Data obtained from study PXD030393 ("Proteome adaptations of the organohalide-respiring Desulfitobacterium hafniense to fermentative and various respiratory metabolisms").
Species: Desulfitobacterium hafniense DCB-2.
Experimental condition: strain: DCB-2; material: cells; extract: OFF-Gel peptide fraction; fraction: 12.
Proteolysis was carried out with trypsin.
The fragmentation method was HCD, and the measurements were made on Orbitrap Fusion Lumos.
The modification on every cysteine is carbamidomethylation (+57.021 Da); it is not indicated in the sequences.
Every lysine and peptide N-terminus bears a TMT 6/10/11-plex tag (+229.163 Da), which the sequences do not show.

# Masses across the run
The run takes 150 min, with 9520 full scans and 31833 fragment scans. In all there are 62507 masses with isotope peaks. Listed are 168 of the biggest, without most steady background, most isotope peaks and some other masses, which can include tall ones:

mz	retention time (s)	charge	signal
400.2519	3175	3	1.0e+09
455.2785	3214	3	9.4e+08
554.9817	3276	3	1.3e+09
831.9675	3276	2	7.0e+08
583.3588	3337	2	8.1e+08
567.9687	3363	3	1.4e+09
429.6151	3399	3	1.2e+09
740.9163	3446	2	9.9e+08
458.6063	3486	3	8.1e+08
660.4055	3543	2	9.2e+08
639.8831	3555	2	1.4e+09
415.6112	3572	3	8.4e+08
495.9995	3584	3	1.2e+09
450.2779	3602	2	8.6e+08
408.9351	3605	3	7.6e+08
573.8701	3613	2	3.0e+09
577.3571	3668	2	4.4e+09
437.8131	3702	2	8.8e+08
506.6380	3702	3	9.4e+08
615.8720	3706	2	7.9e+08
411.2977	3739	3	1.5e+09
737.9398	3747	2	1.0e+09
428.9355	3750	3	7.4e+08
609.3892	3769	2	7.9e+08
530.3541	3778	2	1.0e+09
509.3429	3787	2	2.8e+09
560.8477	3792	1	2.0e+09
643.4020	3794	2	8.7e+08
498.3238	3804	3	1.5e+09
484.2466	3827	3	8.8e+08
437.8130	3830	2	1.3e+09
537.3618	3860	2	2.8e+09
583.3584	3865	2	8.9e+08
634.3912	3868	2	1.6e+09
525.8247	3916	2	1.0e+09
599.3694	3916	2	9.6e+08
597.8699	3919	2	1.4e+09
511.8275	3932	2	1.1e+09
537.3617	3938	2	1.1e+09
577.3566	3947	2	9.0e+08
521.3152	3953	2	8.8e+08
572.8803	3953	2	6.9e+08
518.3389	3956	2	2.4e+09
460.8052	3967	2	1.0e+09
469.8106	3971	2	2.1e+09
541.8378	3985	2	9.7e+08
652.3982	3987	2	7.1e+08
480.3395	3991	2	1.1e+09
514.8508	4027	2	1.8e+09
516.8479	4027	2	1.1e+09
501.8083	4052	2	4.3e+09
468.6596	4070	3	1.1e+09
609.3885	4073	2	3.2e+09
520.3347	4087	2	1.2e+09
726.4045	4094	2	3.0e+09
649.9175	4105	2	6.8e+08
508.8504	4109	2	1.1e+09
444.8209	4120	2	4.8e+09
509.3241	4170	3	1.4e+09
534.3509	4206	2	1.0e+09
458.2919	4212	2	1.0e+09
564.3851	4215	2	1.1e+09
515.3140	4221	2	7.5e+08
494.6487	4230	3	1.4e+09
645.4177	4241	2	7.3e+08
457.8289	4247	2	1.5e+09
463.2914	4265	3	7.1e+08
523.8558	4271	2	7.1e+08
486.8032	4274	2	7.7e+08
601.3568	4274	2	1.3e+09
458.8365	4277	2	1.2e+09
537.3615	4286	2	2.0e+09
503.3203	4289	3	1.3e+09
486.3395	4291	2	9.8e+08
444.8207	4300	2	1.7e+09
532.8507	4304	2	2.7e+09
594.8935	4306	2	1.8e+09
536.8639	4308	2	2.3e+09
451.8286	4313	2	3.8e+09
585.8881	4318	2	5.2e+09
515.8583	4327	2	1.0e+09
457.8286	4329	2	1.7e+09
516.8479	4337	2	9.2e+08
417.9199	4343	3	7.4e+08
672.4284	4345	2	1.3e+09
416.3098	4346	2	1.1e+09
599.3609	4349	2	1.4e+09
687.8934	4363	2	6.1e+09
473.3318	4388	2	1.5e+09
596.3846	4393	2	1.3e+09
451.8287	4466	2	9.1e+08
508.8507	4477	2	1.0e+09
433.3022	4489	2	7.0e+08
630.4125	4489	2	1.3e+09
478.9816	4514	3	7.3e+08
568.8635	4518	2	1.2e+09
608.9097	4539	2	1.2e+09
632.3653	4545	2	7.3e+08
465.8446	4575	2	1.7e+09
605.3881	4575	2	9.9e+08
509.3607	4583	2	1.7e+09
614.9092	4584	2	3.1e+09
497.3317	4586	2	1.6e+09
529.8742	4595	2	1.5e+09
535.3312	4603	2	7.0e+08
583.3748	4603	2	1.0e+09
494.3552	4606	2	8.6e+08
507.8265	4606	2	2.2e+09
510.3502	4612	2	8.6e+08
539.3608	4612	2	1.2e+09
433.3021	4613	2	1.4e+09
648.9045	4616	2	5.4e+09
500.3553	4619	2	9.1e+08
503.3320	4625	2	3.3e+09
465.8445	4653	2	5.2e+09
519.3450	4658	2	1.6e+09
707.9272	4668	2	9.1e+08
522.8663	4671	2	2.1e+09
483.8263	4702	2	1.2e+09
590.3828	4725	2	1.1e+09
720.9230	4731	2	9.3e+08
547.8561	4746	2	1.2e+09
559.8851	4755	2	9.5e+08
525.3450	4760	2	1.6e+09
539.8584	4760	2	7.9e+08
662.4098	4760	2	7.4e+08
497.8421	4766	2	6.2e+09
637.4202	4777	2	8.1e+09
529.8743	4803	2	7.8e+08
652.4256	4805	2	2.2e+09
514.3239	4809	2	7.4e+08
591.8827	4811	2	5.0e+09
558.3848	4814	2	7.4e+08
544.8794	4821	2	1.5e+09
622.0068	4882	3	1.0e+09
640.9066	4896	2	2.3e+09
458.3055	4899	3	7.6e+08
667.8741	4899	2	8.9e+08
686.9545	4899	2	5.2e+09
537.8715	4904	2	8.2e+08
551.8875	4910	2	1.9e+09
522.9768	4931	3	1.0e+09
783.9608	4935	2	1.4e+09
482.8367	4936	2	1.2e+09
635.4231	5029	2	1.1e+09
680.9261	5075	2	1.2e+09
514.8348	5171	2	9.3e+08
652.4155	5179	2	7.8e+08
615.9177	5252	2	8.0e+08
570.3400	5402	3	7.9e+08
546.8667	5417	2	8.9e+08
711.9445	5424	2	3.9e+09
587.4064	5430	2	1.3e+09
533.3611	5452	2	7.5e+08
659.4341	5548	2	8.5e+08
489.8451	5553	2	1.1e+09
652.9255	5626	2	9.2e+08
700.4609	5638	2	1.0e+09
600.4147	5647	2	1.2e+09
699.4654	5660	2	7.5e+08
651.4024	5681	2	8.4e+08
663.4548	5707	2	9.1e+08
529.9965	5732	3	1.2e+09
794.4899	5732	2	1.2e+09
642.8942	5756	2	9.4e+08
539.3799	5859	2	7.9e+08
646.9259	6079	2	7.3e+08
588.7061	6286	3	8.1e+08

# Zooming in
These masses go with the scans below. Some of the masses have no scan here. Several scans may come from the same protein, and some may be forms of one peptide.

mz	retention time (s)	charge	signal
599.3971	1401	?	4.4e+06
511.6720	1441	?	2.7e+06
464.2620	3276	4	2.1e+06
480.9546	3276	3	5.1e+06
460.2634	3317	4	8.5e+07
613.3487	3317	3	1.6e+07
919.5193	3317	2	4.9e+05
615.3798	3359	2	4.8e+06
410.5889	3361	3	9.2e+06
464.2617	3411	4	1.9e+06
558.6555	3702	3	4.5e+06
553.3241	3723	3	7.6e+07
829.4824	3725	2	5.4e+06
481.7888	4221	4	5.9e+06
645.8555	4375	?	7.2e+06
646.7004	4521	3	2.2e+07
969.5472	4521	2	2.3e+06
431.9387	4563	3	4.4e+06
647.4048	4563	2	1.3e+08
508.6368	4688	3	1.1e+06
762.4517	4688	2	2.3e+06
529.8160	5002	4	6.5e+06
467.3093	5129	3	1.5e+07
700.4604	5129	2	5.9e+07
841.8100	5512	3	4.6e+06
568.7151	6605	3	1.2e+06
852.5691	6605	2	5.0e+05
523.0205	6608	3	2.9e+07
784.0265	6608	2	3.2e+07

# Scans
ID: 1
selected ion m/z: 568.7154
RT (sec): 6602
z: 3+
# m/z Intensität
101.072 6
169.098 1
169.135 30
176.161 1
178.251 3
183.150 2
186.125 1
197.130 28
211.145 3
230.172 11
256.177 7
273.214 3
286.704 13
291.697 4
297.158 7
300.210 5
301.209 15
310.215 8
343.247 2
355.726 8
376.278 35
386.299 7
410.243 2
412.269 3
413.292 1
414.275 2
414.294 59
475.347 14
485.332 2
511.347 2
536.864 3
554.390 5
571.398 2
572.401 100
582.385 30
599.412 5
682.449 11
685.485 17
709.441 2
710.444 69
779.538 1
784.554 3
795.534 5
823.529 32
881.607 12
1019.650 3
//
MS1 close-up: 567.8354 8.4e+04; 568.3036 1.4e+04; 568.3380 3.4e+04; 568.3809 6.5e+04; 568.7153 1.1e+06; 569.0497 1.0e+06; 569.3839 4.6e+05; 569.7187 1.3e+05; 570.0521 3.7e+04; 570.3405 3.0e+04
Interpreted peaks:
immonium Q 101.072
internal PA 169.098
internal PV-28 169.135
internal IP-28 183.150
internal PV 197.130
internal IP 211.145
intact tag 230.172
a1 273.214
y3(2+) 286.704
internal PAQ 297.158
b1 301.209
internal LPV 310.215
y4(2+) 343.247
y1 376.278
a2 386.299
internal IPAQ 410.243
b2 414.294
y2 475.347
b3 511.347
y3-18 554.390
y3 572.401
b4 582.385
a5 682.449
y4 685.485
b5 710.444
y5 784.554
a6 795.534
b6 823.529
y6 881.607
b8 1019.650
Candidate: AIPAQLPVLPVK
ID confidence: 99%
Other candidates: none

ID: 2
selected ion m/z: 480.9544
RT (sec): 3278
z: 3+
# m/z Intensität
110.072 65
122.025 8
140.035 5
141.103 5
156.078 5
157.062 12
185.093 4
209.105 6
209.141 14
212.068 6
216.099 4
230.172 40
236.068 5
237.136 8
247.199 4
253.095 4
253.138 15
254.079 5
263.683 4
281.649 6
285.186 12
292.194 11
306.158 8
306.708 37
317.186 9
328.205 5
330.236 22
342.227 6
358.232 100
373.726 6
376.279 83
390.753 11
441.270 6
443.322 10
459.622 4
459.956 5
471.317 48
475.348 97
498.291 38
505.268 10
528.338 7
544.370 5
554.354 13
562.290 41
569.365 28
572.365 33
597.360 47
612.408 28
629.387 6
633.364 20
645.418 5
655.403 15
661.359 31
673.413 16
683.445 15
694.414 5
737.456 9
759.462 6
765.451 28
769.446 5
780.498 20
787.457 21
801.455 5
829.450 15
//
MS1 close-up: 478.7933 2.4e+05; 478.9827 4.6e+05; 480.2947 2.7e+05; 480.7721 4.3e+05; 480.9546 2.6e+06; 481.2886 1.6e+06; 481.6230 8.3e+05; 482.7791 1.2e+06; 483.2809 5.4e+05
Interpreted peaks:
immonium H 110.072
internal AH 209.105
internal HV-28 209.141
intact tag 230.172
internal HV 237.136
internal PAH 306.158
y3(2+) 306.708
a1 330.236
y4(2+) 342.227
b1 358.232
y1 376.279
y5(2+) 390.753
b2-64 441.270
p-64(3+) 459.622
p-64(3+) M+1 459.956
y2 475.348
b3-64 498.291
b2 505.268
b3 562.290
b4-64 597.360
y3 612.408
a4 633.364
b4 661.359
y4 683.445
b5-64 694.414
b6-64 765.451
y5 780.498
a6 801.455
b6 829.450
Candidate: QM(+15.99)GVPAHVK
ID confidence: 99%
Other candidates: none

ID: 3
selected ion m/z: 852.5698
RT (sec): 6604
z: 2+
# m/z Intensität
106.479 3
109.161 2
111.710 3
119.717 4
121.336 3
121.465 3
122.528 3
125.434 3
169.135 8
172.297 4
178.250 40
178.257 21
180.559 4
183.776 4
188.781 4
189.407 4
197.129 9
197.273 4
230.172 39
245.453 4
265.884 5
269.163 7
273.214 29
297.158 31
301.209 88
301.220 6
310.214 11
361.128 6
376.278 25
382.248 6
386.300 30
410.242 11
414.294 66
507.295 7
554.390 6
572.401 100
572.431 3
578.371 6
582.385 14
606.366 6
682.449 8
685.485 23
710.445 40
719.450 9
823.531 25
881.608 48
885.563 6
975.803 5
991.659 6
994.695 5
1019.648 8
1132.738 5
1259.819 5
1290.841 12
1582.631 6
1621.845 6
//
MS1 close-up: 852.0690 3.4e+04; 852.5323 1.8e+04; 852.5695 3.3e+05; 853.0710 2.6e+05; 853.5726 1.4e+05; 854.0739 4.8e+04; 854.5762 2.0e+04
The same neutral mass as scan 1, in a different charge state and at about the same time. The peaks in common include that scan's b4, b5, b6, b8, y1, y3, y4 and y6.
Interpreted peaks:
internal PV-28 169.135
internal PV 197.129
intact tag 230.172
a1 273.214
internal PAQ 297.158
b1 301.209
internal LPV 310.214
y1 376.278
a2 386.300
internal IPAQ 410.242
b2 414.294
internal PAQLP 507.295
y3-18 554.390
y3 572.401
b4 582.385
internal PAQLPV 606.366
a5 682.449
y4 685.485
b5 710.445
b6 823.531
y6 881.608
a8 991.659
y7 994.695
b8 1019.648
b9 1132.738
y10 1290.841
Candidate: AIPAQLPVLPVK
ID confidence: 99%
Other candidates: none

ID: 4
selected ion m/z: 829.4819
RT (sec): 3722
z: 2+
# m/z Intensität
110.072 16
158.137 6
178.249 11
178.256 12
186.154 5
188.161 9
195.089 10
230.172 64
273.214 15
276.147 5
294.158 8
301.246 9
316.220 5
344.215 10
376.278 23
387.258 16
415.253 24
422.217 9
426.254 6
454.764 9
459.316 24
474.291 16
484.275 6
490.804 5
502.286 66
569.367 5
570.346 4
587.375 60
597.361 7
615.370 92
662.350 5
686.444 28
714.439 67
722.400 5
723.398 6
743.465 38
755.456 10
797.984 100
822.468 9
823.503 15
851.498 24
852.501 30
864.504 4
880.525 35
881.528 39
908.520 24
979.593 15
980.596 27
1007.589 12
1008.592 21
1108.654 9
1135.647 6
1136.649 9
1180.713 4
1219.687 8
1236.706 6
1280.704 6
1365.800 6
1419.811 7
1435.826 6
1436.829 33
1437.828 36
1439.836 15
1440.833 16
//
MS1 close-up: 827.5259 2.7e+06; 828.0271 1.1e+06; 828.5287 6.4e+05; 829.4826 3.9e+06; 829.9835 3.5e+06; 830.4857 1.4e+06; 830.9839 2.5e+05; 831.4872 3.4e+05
Interpreted peaks:
immonium H 110.072
intact tag 230.172
internal VHG 294.158
a2 316.220
b2 344.215
y1 376.278
a3 387.258
b3 415.253
internal HGVQ 422.217
b7(2+) 426.254
b8(2+) 454.764
y2-64 459.316
a4 474.291
b4-18 484.275
b4 502.286
a5 587.375
b5-18 597.361
b5 615.370
a6 686.444
b6 714.439
y5-64 743.465
a7 823.503
b7 851.498
a8 880.525
a8 M+1 881.528
b8 908.520
a9 979.593
b9 1007.589
b10 1135.647
Candidate: GGASLVHGVQM(+15.99)K
ID confidence: 99%
Other candidates: none

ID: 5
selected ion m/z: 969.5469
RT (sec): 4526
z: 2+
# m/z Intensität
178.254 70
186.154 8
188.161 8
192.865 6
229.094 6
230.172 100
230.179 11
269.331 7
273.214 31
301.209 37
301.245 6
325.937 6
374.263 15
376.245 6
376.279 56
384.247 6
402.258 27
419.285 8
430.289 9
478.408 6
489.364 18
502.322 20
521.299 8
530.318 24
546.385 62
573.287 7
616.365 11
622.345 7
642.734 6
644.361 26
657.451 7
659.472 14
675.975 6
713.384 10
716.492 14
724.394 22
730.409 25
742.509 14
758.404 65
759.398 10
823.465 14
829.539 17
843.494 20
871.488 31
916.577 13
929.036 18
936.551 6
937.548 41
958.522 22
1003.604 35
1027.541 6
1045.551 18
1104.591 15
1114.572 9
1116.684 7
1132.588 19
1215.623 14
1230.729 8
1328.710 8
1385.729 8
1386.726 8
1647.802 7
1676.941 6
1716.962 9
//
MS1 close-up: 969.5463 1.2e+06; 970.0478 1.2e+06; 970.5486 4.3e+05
Interpreted peaks:
internal NN 229.094
intact tag 230.172
a1 273.214
b1 301.209
a2 374.263
y1 376.279
b2-18 384.247
b2 402.258
y2 489.364
a3 502.322
b3 530.318
y3 546.385
a4 616.365
b4 644.361
y4 659.472
a5 730.409
y5-64 742.509
b5 758.404
y6-64 829.539
a6 843.494
b6 871.488
y7-64 916.577
p-64(2+) 937.548
b7 958.522
y8-64 1003.604
b8-18 1027.541
b8 1045.551
a9 1104.591
b9-18 1114.572
y9-64 1116.684
b9 1132.588
b10-64 1215.623
y10-64 1230.729
b11-64 1328.710
b12-64 1385.729
b12-64 M+1 1386.726
Candidate: ATQNNISSSM(+15.99)IGLK
ID confidence: 99%
Other candidates: none

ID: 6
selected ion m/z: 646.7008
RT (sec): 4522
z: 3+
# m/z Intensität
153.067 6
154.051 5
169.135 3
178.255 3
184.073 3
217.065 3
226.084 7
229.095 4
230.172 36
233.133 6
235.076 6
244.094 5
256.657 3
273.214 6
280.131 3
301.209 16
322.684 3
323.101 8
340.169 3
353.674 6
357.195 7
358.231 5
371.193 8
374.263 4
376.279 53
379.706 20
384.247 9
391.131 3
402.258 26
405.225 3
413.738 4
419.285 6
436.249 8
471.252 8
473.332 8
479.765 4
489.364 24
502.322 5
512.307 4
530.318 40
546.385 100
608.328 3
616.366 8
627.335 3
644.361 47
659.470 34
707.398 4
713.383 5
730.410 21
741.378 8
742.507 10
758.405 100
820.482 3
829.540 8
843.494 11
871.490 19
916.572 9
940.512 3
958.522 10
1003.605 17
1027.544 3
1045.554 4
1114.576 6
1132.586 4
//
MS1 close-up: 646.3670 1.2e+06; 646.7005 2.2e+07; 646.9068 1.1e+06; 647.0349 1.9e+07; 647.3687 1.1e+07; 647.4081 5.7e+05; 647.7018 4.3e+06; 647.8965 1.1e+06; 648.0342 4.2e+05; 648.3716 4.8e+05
Same neutral mass as scan 5, in a different charge state and at about the same time. The peaks in common include that scan's b6, b7, b8, b9, y1, y2, y3 and y4.
Interpreted peaks:
internal SM(+15.99)-18 217.065
internal NN 229.095
intact tag 230.172
internal SM(+15.99) 235.076
a1 273.214
b1 301.209
a2 374.263
y1 376.279
b2-18 384.247
b2 402.258
y2 489.364
a3 502.322
b3-18 512.307
b3 530.318
y3 546.385
a4 616.366
b4-17 627.335
b4 644.361
y4 659.470
a5 730.410
b5-17 741.378
y5-64 742.507
b5 758.405
y6-64 829.540
a6 843.494
b6 871.490
y7-64 916.572
b7-18 940.512
b7 958.522
y8-64 1003.605
b8-18 1027.544
b8 1045.554
b9-18 1114.576
b9 1132.586
Candidate: ATQNNISSSM(+15.99)IGLK
ID confidence: 99%
Other candidates: none

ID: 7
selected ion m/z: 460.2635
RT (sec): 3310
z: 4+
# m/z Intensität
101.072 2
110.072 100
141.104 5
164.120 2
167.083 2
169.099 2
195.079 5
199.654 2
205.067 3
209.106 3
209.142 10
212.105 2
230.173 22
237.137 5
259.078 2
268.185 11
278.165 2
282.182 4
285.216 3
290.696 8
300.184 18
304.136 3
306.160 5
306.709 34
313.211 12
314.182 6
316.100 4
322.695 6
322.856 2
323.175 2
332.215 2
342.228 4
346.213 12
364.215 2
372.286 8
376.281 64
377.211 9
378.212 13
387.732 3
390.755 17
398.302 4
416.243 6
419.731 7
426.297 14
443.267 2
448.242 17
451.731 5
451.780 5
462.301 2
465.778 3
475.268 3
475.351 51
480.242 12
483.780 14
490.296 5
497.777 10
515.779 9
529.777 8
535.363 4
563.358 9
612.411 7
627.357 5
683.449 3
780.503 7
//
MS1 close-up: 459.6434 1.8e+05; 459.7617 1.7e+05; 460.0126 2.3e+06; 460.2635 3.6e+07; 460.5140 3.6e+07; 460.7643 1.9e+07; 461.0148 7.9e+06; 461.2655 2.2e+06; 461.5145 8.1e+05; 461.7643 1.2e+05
Compared with scan 2, this peptide measures about 397.18 Da heavier. Recurring here: scan 2's y1, y2, y3, y3(2+), y4, y4(2+), y5 and y5(2+).
Interpreted peaks:
immonium Q 101.072
immonium H 110.072
internal PA-28 141.104
internal PA 169.099
internal M(+15.99)G 205.067
internal AH 209.106
internal HV-28 209.142
intact tag 230.173
internal HV 237.137
internal M(+15.99)GV 304.136
internal PAH 306.160
y3(2+) 306.709
b3(2+) 314.182
y4(2+) 342.228
y1 376.281
b1 377.211
b4(2+) 378.212
y5(2+) 390.755
b2-64 426.297
b5(2+) 451.731
a2 462.301
y2 475.351
b6(2+) 480.242
b2 490.296
b7(2+) 529.777
b3-64 563.358
y3 612.411
b3 627.357
y4 683.449
y5 780.503
Candidate: M(+15.99)IHQM(+15.99)GVPAHVK
ID confidence: 99%
Other candidates: none

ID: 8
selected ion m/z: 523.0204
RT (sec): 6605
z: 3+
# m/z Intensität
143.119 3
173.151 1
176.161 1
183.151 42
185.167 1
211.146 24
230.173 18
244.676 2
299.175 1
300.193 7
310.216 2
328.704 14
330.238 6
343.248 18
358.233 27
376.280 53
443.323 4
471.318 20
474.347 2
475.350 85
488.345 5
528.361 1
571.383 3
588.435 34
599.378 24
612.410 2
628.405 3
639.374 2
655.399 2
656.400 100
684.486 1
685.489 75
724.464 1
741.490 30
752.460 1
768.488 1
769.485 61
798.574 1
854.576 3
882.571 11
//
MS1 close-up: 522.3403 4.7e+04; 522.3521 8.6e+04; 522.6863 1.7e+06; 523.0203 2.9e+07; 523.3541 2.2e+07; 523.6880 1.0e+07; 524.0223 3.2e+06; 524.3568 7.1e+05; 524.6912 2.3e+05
Interpreted peaks:
internal IP-28 183.151
internal IP 211.146
intact tag 230.173
internal LQG 299.175
internal PLV 310.216
a1 330.238
y4(2+) 343.248
b1 358.233
y1 376.280
a2 443.323
b2 471.318
y2 475.350
a3 571.383
y3 588.435
b3 599.378
a4 628.405
b4-17 639.374
b4 656.400
y4 685.489
a5 741.490
b5-17 752.460
b5 769.485
y5 798.574
a6 854.576
b6 882.571
Candidate: QLQGLIPLVK
ID confidence: 99%
Other candidates: none

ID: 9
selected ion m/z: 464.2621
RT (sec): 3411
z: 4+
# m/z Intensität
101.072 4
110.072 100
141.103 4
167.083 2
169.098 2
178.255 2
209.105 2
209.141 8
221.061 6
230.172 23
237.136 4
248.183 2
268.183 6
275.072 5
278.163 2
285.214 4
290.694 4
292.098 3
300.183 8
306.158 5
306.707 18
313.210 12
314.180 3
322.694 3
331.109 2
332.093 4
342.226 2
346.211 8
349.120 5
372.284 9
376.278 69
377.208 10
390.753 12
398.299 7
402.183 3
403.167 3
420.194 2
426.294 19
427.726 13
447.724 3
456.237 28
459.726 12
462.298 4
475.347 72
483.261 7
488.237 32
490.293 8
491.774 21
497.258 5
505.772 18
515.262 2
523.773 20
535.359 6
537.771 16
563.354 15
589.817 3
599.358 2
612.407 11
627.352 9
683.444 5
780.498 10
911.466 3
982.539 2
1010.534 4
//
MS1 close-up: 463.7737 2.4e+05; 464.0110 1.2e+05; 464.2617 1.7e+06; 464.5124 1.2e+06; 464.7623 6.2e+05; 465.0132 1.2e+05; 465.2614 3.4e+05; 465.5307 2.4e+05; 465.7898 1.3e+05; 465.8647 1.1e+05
Against scan 7, the neutral mass is about 15.99 Da heavier. Recurring here: that scan's y1, y2, y3, y3(2+), y4, y4(2+), y5 and y5(2+). Shifted by that mass, divided by the ion's charge: scan 7's b5(2+) to 459.726, b6(2+) to 488.237, b7(2+) to 537.771.
Interpreted peaks:
immonium Q 101.072
immonium H 110.072
internal PA-28 141.103
internal PA 169.098
internal AH 209.105
internal HV-28 209.141
internal M(+31.99)G 221.061
intact tag 230.172
internal HV 237.136
internal QM(+31.99) 292.098
internal PAH 306.158
y3(2+) 306.707
b3(2+) 314.180
y4(2+) 342.226
internal QM(+31.99)G 349.120
y1 376.278
b1 377.208
y5(2+) 390.753
b2-64 426.294
b5(2+) 459.726
a2 462.298
y2 475.347
b6(2+) 488.237
b2 490.293
b7(2+) 537.771
b3-64 563.354
a3 599.358
y3 612.407
b3 627.352
y4 683.444
y5 780.498
b6-64 911.466
b7-64 1010.534
Candidate: M(+15.99)IHQM(+31.99)GVPAHVK
ID confidence: 90%
Other candidates: none

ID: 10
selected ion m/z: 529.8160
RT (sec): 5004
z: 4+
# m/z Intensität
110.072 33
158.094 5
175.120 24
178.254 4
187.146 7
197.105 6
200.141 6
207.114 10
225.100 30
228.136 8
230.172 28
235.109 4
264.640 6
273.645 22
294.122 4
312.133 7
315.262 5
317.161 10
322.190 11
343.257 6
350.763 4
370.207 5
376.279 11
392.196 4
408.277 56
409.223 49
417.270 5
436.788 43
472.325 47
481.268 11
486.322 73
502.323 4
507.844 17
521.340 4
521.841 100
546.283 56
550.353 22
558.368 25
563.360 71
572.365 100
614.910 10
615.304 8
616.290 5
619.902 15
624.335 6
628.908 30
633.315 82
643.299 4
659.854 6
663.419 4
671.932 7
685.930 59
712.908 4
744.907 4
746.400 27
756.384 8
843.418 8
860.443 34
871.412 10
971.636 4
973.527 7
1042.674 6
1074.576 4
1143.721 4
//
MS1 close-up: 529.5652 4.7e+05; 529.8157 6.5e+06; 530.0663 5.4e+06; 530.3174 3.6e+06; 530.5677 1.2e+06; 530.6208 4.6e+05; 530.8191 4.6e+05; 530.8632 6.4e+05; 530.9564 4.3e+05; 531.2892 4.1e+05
Interpreted peaks:
immonium H 110.072
y1-17 158.094
y1 175.120
internal SH-28 197.105
internal LN-28 200.141
internal SF-28 207.114
internal SH 225.100
internal LN 228.136
intact tag 230.172
internal SF 235.109
y4-18(2+) 264.640
y4(2+) 273.645
internal SHS-18 294.122
internal SHS 312.133
a1 315.262
y5(2+) 317.161
y2 322.190
b1 343.257
b2(2+) 350.763
y3-17 392.196
b3(2+) 408.277
y3 409.223
b4(2+) 436.788
b5(2+) 486.322
b6(2+) 521.841
y4 546.283
b7-18(2+) 563.360
b7(2+) 572.365
y5-18 615.304
y5-17 616.290
b8-18(2+) 619.902
b8(2+) 628.908
y5 633.315
b9(2+) 685.930
y6 746.400
y7-17 843.418
y7 860.443
b5 971.636
y8 973.527
b6 1042.674
y9 1074.576
b7 1143.721
Candidate: IKDGVATLNLSHSFR
ID confidence: 99%
Other candidates: none

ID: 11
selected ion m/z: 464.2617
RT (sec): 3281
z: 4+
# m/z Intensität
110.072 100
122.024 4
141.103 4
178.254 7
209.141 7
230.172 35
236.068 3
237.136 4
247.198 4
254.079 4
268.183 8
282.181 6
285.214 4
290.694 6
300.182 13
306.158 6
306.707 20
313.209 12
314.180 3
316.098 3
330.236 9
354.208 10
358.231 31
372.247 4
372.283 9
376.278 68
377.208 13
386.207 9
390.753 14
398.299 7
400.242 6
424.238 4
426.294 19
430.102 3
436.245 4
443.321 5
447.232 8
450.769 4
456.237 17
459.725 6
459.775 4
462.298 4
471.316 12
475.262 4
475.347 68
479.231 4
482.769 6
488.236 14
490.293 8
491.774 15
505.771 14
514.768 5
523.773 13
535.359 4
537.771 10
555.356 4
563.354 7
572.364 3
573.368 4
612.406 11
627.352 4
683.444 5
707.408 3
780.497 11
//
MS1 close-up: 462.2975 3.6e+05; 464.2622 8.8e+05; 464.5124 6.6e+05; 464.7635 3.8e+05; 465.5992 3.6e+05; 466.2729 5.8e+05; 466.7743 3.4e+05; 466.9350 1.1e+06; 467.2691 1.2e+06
The same precursor as scan 9, but 2 min earlier. The peaks in common include that scan's b7(2+), y1, y2, y3, y3(2+), y4, y5 and y5(2+).
Interpreted peaks:
immonium H 110.072
internal HV-28 209.141
intact tag 230.172
internal HV 237.136
internal PAH 306.158
y3(2+) 306.707
b3(2+) 314.180
y1 376.278
b1 377.208
y5(2+) 390.753
b2-64 426.294
b5(2+) 459.725
a2 462.298
y2 475.347
b6-18(2+) 479.231
b6(2+) 488.236
b2 490.293
b7(2+) 537.771
b3-64 563.354
y3 612.406
b3 627.352
y4 683.444
y5 780.497
Candidate: M(+15.99)IHQM(+31.99)GVPAHVK
ID confidence: 90%
Other candidates: none

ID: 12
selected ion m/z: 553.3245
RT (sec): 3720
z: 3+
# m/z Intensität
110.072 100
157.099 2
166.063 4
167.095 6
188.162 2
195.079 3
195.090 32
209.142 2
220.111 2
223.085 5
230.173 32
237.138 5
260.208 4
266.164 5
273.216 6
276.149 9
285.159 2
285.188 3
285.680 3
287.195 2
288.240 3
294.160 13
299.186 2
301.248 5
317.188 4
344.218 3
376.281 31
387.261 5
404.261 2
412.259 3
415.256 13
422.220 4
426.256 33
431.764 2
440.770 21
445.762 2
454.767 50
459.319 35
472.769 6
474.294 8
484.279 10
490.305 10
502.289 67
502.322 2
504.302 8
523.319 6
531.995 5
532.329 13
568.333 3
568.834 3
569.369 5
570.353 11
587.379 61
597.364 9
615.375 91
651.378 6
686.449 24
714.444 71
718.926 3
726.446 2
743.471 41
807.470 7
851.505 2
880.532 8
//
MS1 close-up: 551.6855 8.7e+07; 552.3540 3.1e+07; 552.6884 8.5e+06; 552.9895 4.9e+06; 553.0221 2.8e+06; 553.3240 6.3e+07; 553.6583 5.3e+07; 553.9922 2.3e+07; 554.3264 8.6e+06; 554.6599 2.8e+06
The same neutral mass as scan 4, at another charge and at about the same time. Shared peaks include scan 4's b3, b4, b5, b6, b7, b7(2+), b8(2+) and y1.
Interpreted peaks:
immonium H 110.072
internal GV 157.099
internal HG-28 167.095
internal HG 195.090
internal VH-28 209.142
intact tag 230.173
internal VH 237.138
internal GVQ 285.159
b1 287.195
internal VHG 294.160
b2 344.218
y1 376.281
a3 387.261
b3 415.256
internal HGVQ 422.220
b7(2+) 426.256
y6-64(2+) 440.770
b8-18(2+) 445.762
b8(2+) 454.767
y2-64 459.319
y6(2+) 472.769
a4 474.294
b4-18 484.279
b4 502.289
b9(2+) 504.302
y2 523.319
p-64(3+) 531.995
b10(2+) 568.333
b10(2+) M+1 568.834
a5 587.379
b5-18 597.364
b5 615.375
y3 651.378
a6 686.449
b6 714.444
y5-64 743.471
y5 807.470
b7 851.505
y6-64 880.532
Candidate: GGASLVHGVQM(+15.99)K
ID confidence: 99%
Other candidates: none

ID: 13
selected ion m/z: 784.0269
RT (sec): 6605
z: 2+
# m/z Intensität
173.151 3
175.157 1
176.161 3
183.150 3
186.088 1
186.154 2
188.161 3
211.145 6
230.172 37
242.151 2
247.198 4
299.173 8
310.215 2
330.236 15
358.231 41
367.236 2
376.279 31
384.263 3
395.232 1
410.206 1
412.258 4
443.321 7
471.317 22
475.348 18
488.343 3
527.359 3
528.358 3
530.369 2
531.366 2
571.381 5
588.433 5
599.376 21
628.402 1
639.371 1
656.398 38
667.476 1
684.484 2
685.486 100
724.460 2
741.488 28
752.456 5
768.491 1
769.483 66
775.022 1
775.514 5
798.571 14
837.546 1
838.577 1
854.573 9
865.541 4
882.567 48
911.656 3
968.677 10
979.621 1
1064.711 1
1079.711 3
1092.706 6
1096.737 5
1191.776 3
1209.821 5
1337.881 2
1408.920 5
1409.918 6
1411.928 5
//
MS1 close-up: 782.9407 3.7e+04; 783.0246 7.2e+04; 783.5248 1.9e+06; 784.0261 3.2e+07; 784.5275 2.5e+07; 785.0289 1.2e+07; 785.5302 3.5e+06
Same neutral mass as scan 8, at another charge and at about the same time. The peaks in common include that scan's b4, b5, b6, y1, y2, y3, y4 and y5.
Interpreted peaks:
internal IP-28 183.150
internal QG 186.088
internal IP 211.145
intact tag 230.172
internal LQ 242.151
internal LQG 299.173
internal PLV 310.215
a1 330.236
b1 358.231
y1 376.279
internal LQGL 412.258
a2 443.321
b2 471.317
y2 475.348
a3 571.381
y3 588.433
b3 599.376
a4 628.402
b4-17 639.371
b4 656.398
y4-18 667.476
y4 685.486
a5 741.488
b5-17 752.456
b5 769.483
p-18(2+) 775.022
p-17(2+) 775.514
y5 798.571
a6 854.573
b6-17 865.541
b6 882.567
y6 911.656
y7 968.677
b7 979.621
a8 1064.711
y8-17 1079.711
b8 1092.706
y8 1096.737
b9 1191.776
y9 1209.821
Candidate: QLQGLIPLVK
ID confidence: 99%
Other candidates: none

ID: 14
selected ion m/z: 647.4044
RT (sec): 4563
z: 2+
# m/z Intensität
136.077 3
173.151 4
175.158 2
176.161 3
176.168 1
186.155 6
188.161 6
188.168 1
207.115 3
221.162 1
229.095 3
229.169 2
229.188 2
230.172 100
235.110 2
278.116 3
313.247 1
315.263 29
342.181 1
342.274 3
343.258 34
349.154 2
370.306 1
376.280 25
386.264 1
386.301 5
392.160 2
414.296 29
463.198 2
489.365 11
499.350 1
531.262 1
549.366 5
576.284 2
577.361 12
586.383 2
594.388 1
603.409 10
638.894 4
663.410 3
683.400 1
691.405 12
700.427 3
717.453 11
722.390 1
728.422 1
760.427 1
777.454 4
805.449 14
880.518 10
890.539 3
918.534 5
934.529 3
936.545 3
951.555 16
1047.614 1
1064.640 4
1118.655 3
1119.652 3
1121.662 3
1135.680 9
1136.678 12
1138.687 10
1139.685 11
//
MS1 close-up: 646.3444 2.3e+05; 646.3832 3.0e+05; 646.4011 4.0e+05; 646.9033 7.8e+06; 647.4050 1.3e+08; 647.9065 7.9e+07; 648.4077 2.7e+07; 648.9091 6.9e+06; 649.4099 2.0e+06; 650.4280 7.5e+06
Interpreted peaks:
immonium Y 136.077
internal AY-28 207.115
internal NN 229.095
intact tag 230.172
internal AY 235.110
internal YN 278.116
a1 315.263
internal NNL 342.181
b1 343.258
internal AYN 349.154
y1 376.280
a2 386.301
internal YNN 392.160
b2 414.296
internal AYNN 463.198
y2 489.365
a3 549.366
b3 577.361
y3-17 586.383
y3 603.409
p-17(2+) 638.894
a4 663.410
b4 691.405
y4-17 700.427
y4 717.453
a5 777.454
b5 805.449
y5 880.518
a6 890.539
b6 918.534
y6-17 934.529
y6 951.555
Candidate: IAYNNLK
ID confidence: 99%
Other candidates: none

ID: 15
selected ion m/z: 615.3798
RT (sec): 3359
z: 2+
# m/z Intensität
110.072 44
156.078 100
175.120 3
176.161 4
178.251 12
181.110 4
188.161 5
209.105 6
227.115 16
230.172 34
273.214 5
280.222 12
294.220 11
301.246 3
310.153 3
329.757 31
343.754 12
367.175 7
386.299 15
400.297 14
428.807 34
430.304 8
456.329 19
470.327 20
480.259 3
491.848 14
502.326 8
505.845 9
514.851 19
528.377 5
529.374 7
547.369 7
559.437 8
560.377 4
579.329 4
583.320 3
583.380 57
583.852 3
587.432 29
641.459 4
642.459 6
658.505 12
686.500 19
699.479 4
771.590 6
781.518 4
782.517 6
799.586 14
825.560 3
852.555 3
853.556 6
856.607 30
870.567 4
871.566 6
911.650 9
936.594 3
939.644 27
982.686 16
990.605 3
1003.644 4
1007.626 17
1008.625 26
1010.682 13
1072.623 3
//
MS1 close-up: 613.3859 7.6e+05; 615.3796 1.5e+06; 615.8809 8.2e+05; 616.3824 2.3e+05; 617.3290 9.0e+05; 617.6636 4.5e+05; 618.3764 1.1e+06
Interpreted peaks:
immonium H 110.072
y1 156.078
y2-18 209.105
y2 227.115
intact tag 230.172
y3-64 310.153
y4-64 367.175
b4(2+) 428.807
y5-64 480.259
b5(2+) 502.326
a1 559.437
y6-64 579.329
p-64(2+) 583.380
b1 587.432
a2 658.505
b2 686.500
a3 771.590
b3 799.586
b4 856.607
b5-64 939.644
b5 1003.644
b6-64 1010.682
Candidate: KVLGM(+15.99)AH
ID confidence: 99%
Other candidates: none

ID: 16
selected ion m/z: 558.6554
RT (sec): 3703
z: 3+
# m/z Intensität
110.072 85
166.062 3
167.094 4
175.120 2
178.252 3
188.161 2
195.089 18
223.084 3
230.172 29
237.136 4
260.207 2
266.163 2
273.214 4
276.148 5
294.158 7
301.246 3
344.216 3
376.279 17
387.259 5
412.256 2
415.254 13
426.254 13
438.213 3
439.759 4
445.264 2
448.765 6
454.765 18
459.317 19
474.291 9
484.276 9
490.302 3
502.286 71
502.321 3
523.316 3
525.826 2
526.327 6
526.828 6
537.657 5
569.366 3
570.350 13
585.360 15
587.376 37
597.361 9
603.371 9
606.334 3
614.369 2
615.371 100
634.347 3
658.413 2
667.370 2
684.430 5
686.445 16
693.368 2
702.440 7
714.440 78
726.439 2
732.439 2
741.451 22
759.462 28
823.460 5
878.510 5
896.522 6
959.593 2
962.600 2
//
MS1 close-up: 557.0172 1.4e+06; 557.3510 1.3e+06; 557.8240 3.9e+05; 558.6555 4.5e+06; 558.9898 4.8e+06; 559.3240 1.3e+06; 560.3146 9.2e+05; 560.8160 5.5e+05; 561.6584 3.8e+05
Relative to scan 12, this peptide measures about 15.99 Da heavier. Shared peaks include scan 12's b2, b3, b4, b5, b6, b7(2+), b8(2+) and y1. Moved by the same mass: scan 12's y3 to 667.370, y5 to 823.460.
Interpreted peaks:
immonium H 110.072
internal HG-28 167.094
internal HG 195.089
intact tag 230.172
internal VH 237.136
internal VHG 294.158
b2 344.216
y1 376.279
a3 387.259
b3 415.254
b7(2+) 426.254
b8(2+) 454.765
a4 474.291
b4-18 484.276
b4 502.286
a5 587.376
b5-18 597.361
b5 615.371
y3 667.370
a6 686.445
b6 714.440
y5 823.460
Candidate: GGASLVHGVQM(+31.99)K
ID confidence: 90%
Other candidates: none

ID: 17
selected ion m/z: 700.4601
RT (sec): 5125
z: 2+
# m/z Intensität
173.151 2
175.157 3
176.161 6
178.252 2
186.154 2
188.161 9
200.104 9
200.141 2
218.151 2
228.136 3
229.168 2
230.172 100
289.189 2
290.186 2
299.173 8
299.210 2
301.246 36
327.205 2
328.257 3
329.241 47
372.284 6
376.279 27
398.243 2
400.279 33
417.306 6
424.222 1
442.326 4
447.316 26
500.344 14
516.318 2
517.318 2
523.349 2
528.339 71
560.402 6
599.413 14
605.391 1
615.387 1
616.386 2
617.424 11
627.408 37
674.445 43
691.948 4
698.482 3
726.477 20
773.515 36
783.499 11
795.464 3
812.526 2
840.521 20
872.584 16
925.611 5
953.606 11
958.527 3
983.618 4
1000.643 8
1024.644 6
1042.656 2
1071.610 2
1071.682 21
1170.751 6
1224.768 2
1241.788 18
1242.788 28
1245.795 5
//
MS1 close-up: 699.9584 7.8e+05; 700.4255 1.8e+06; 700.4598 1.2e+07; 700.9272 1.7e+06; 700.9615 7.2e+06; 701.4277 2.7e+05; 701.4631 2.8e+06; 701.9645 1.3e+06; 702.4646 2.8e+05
Interpreted peaks:
internal AQ 200.104
internal QV-28 200.141
internal QV 228.136
intact tag 230.172
internal AQV 299.173
a1 301.246
internal QVV 327.205
b1 329.241
a2 372.284
y1 376.279
internal AQVV 398.243
b2 400.279
y2 447.316
a3 500.344
b3 528.339
y3 560.402
y4-18 599.413
y4 617.424
b4 627.408
y5 674.445
p-17(2+) 691.948
a5 698.482
b5 726.477
y6 773.515
b6 783.499
a7 812.526
b7 840.521
y7 872.584
a8 925.611
b8 953.606
y8-17 983.618
y8 1000.643
b9 1024.644
y9 1071.682
Candidate: VAQVVGGIAK
ID confidence: 99%
Other candidates: none
Looks chimeric with: VLYGSQFK (2+), giving b2 442.326, y2 523.349, b3 605.391, y5 795.464, y6 958.527, y7 1071.610

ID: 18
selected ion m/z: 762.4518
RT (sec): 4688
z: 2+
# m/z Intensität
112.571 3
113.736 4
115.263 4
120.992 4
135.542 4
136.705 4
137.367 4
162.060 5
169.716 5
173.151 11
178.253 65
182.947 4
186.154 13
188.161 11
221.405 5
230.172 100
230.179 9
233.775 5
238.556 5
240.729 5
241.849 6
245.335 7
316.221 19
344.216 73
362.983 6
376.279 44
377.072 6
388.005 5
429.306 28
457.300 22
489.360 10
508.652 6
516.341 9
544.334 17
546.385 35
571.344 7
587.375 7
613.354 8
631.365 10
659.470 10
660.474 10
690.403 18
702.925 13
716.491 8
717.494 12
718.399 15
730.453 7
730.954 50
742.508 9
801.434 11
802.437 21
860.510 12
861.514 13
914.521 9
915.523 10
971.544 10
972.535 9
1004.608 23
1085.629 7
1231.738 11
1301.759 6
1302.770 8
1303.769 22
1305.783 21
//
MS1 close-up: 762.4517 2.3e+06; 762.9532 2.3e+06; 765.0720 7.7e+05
Compared with scan 5, this peptide measures about 414.19 Da lighter. The peaks in common include scan 5's y1, y2, y3 and y4. Moved by the same mass: scan 5's b5 to 344.216 (b1 here), b6 to 457.300 (b2 here), b7 to 544.334 (b3 here), b8 to 631.365 (b4 here), b9 to 718.399 (b5 here).
Interpreted peaks:
intact tag 230.172
a1 316.221
b1 344.216
y1 376.279
a2 429.306
b2 457.300
y2 489.360
a3 516.341
b3 544.334
y3 546.385
b4-18 613.354
b4 631.365
y4 659.470
a5 690.403
b5 718.399
p-64(2+) 730.453
y5-64 742.508
b6-64 801.434
b7-64 914.521
b7-64 M+1 915.523
b8-64 971.544
Candidate: NISSSM(+15.99)IGLK
ID confidence: 99%
Other candidates: none

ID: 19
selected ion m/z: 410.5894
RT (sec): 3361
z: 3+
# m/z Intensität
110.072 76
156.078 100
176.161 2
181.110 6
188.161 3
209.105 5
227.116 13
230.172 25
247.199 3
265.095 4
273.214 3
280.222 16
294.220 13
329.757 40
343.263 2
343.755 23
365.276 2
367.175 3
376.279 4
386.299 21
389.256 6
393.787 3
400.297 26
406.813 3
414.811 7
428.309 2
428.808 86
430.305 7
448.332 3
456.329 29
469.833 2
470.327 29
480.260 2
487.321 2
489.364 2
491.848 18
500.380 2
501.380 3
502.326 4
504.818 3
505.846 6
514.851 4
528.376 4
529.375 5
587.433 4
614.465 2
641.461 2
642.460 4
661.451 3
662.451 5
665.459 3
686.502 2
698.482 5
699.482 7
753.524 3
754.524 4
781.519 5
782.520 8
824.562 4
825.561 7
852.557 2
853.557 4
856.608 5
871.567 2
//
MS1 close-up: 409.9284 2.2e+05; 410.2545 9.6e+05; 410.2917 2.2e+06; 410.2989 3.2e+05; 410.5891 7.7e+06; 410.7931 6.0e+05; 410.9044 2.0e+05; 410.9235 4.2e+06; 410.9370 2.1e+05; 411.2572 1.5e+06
The same neutral mass as scan 15, in a different charge state and at about the same time. Shared peaks include scan 15's b1, b2, b4, b4(2+), b5(2+), y1 and y2.
Interpreted peaks:
immonium H 110.072
y1 156.078
y2-18 209.105
y2 227.116
intact tag 230.172
b1(2+) 294.220
b2(2+) 343.755
y4-64 367.175
p-64(3+) 389.256
b3(2+) 400.297
b4(2+) 428.808
y5-64 480.260
b5(2+) 502.326
b1 587.433
b2 686.502
b4 856.608
Candidate: KVLGM(+15.99)AH
ID confidence: 98%
Other candidates: none

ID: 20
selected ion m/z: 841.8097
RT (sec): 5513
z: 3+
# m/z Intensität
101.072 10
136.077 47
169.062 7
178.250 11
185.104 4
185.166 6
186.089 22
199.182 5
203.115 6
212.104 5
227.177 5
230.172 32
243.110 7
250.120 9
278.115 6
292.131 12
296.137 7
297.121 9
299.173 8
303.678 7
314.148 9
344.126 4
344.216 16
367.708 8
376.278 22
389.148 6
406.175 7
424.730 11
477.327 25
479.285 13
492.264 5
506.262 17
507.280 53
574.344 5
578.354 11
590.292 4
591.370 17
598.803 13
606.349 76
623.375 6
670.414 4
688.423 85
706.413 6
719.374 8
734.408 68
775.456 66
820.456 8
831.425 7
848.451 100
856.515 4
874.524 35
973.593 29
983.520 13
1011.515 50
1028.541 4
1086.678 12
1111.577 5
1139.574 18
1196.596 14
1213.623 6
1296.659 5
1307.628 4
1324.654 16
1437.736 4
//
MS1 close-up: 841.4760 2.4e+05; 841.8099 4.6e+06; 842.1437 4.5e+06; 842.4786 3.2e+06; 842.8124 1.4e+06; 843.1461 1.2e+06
Interpreted peaks:
immonium Q 101.072
immonium Y 136.077
internal QG 186.089
internal LI-28 199.182
internal PN 212.104
internal LI 227.177
intact tag 230.172
internal QN 243.110
internal NY-28 250.120
internal NY 278.115
internal YQ 292.131
internal GQL 299.173
internal QGQ 314.148
b1 344.216
y1 376.278
internal QNY 406.175
y2 477.327
a2 479.285
b2 507.280
y3-17 574.344
a3 578.354
y3 591.370
b3 606.349
y4-18 670.414
y4 688.423
a4 706.413
b4 734.408
y5 775.456
a5 820.456
b5-17 831.425
b5 848.451
y6-18 856.515
y6 874.524
y7 973.593
a6 983.520
b6 1011.515
y8 1086.678
a7 1111.577
b7 1139.574
b8 1196.596
a9 1296.659
b9-17 1307.628
b9 1324.654
b10 1437.736
Candidate: NYVQNYQGQLIVVSPNTK
ID confidence: 99%
Other candidates: none

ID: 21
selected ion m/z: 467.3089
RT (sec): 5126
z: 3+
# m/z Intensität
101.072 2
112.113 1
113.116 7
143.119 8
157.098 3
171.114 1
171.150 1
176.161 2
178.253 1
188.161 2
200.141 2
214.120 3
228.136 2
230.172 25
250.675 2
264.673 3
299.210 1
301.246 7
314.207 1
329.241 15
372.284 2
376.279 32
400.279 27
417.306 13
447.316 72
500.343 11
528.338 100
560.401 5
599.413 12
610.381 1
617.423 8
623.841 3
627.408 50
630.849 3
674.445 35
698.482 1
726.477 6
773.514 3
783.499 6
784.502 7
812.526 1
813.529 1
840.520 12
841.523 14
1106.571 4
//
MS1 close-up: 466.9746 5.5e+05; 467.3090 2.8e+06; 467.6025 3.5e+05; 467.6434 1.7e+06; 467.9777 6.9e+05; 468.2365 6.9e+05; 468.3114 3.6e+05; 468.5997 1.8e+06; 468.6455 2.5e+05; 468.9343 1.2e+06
Same neutral mass as scan 17, at another charge and at about the same time. The peaks in common include that scan's b6, b7, y1, y2, y3, y4, y5 and y6.
Interpreted peaks:
immonium Q 101.072
internal GI-28 143.119
internal VG 157.098
internal GI 171.114
internal QV-28 200.141
internal VGG 214.120
internal QV 228.136
intact tag 230.172
a1 301.246
b1 329.241
a2 372.284
y1 376.279
b2 400.279
y2 447.316
a3 500.343
b3 528.338
y3 560.401
y4-18 599.413
b4-17 610.381
y4 617.423
b4 627.408
y5 674.445
a5 698.482
b5 726.477
y6 773.514
b6 783.499
a7 812.526
b7 840.520
Candidate: VAQVVGGIAK
ID confidence: 99%
Other candidates: none

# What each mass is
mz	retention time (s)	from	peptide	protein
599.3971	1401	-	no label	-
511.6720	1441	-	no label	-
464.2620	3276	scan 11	M(+15.99)IHQM(+31.99)GVPAHVK	Stage 0 sporulation protein A homolog (B8FQ38)
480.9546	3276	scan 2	QM(+15.99)GVPAHVK	Stage 0 sporulation protein A homolog (B8FQ38)
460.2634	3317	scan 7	M(+15.99)IHQM(+15.99)GVPAHVK	Stage 0 sporulation protein A homolog (B8FQ38)
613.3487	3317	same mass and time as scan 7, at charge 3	M(+15.99)IHQM(+15.99)GVPAHVK	Stage 0 sporulation protein A homolog (B8FQ38)
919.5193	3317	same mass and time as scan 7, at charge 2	M(+15.99)IHQM(+15.99)GVPAHVK	Stage 0 sporulation protein A homolog (B8FQ38)
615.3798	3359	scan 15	KVLGM(+15.99)AH	purM
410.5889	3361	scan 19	KVLGM(+15.99)AH	purM
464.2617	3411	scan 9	M(+15.99)IHQM(+31.99)GVPAHVK	Stage 0 sporulation protein A homolog (B8FQ38)
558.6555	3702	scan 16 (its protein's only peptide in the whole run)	GGASLVHGVQM(+31.99)K	Alkylhydroperoxidase like protein, AhpD family (B8FR49) (rests on one peptide)
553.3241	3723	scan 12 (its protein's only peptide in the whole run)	GGASLVHGVQM(+15.99)K	Alkylhydroperoxidase like protein, AhpD family (B8FR49) (rests on one peptide)
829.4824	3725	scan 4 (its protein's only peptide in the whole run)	GGASLVHGVQM(+15.99)K	Alkylhydroperoxidase like protein, AhpD family (B8FR49) (rests on one peptide)
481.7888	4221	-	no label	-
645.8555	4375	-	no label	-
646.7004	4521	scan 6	ATQNNISSSM(+15.99)IGLK	Outer membrane efflux protein (B8FWI2)
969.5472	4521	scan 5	ATQNNISSSM(+15.99)IGLK	Outer membrane efflux protein (B8FWI2)
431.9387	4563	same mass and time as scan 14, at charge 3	IAYNNLK	Outer membrane efflux protein (B8FWI2)
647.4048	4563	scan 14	IAYNNLK	Outer membrane efflux protein (B8FWI2)
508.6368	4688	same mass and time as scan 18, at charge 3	NISSSM(+15.99)IGLK	Outer membrane efflux protein (B8FWI2)
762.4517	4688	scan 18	NISSSM(+15.99)IGLK	Outer membrane efflux protein (B8FWI2)
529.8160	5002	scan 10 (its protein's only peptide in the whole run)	IKDGVATLNLSHSFR	Spore germination protein-like protein (B8FTY3) (rests on one peptide)
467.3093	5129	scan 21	VAQVVGGIAK	purM
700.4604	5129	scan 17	VAQVVGGIAK	purM
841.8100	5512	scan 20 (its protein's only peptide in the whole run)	NYVQNYQGQLIVVSPNTK	Aminotransferase (B8FTA8) (rests on one peptide)
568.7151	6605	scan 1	AIPAQLPVLPVK	tyrS
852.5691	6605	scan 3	AIPAQLPVLPVK	tyrS
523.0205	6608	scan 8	QLQGLIPLVK	Stage 0 sporulation protein A homolog (B8FQ38)
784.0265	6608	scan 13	QLQGLIPLVK	Stage 0 sporulation protein A homolog (B8FQ38)

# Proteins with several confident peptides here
- Scans 2, 7, 8, 9, 11 and 13: 3 peptides of Stage 0 sporulation protein A homolog (Dhaf_3481, B8FQ38). These scans cover residues 120-129 and 166-177 of its 272 residues.
- Scans 5, 6, 14 and 18: 3 peptides of Outer membrane efflux protein (Dhaf_4479, B8FWI2). These scans cover residues 209-222 and 316-322 of its 395 residues.
- Scans 15, 17, 19 and 21: 2 peptides of Phosphoribosylformylglycinamidine cyclo-ligase (purM, B8FP03). These scans cover residues 116-125 and 237-243 of its 339 residues.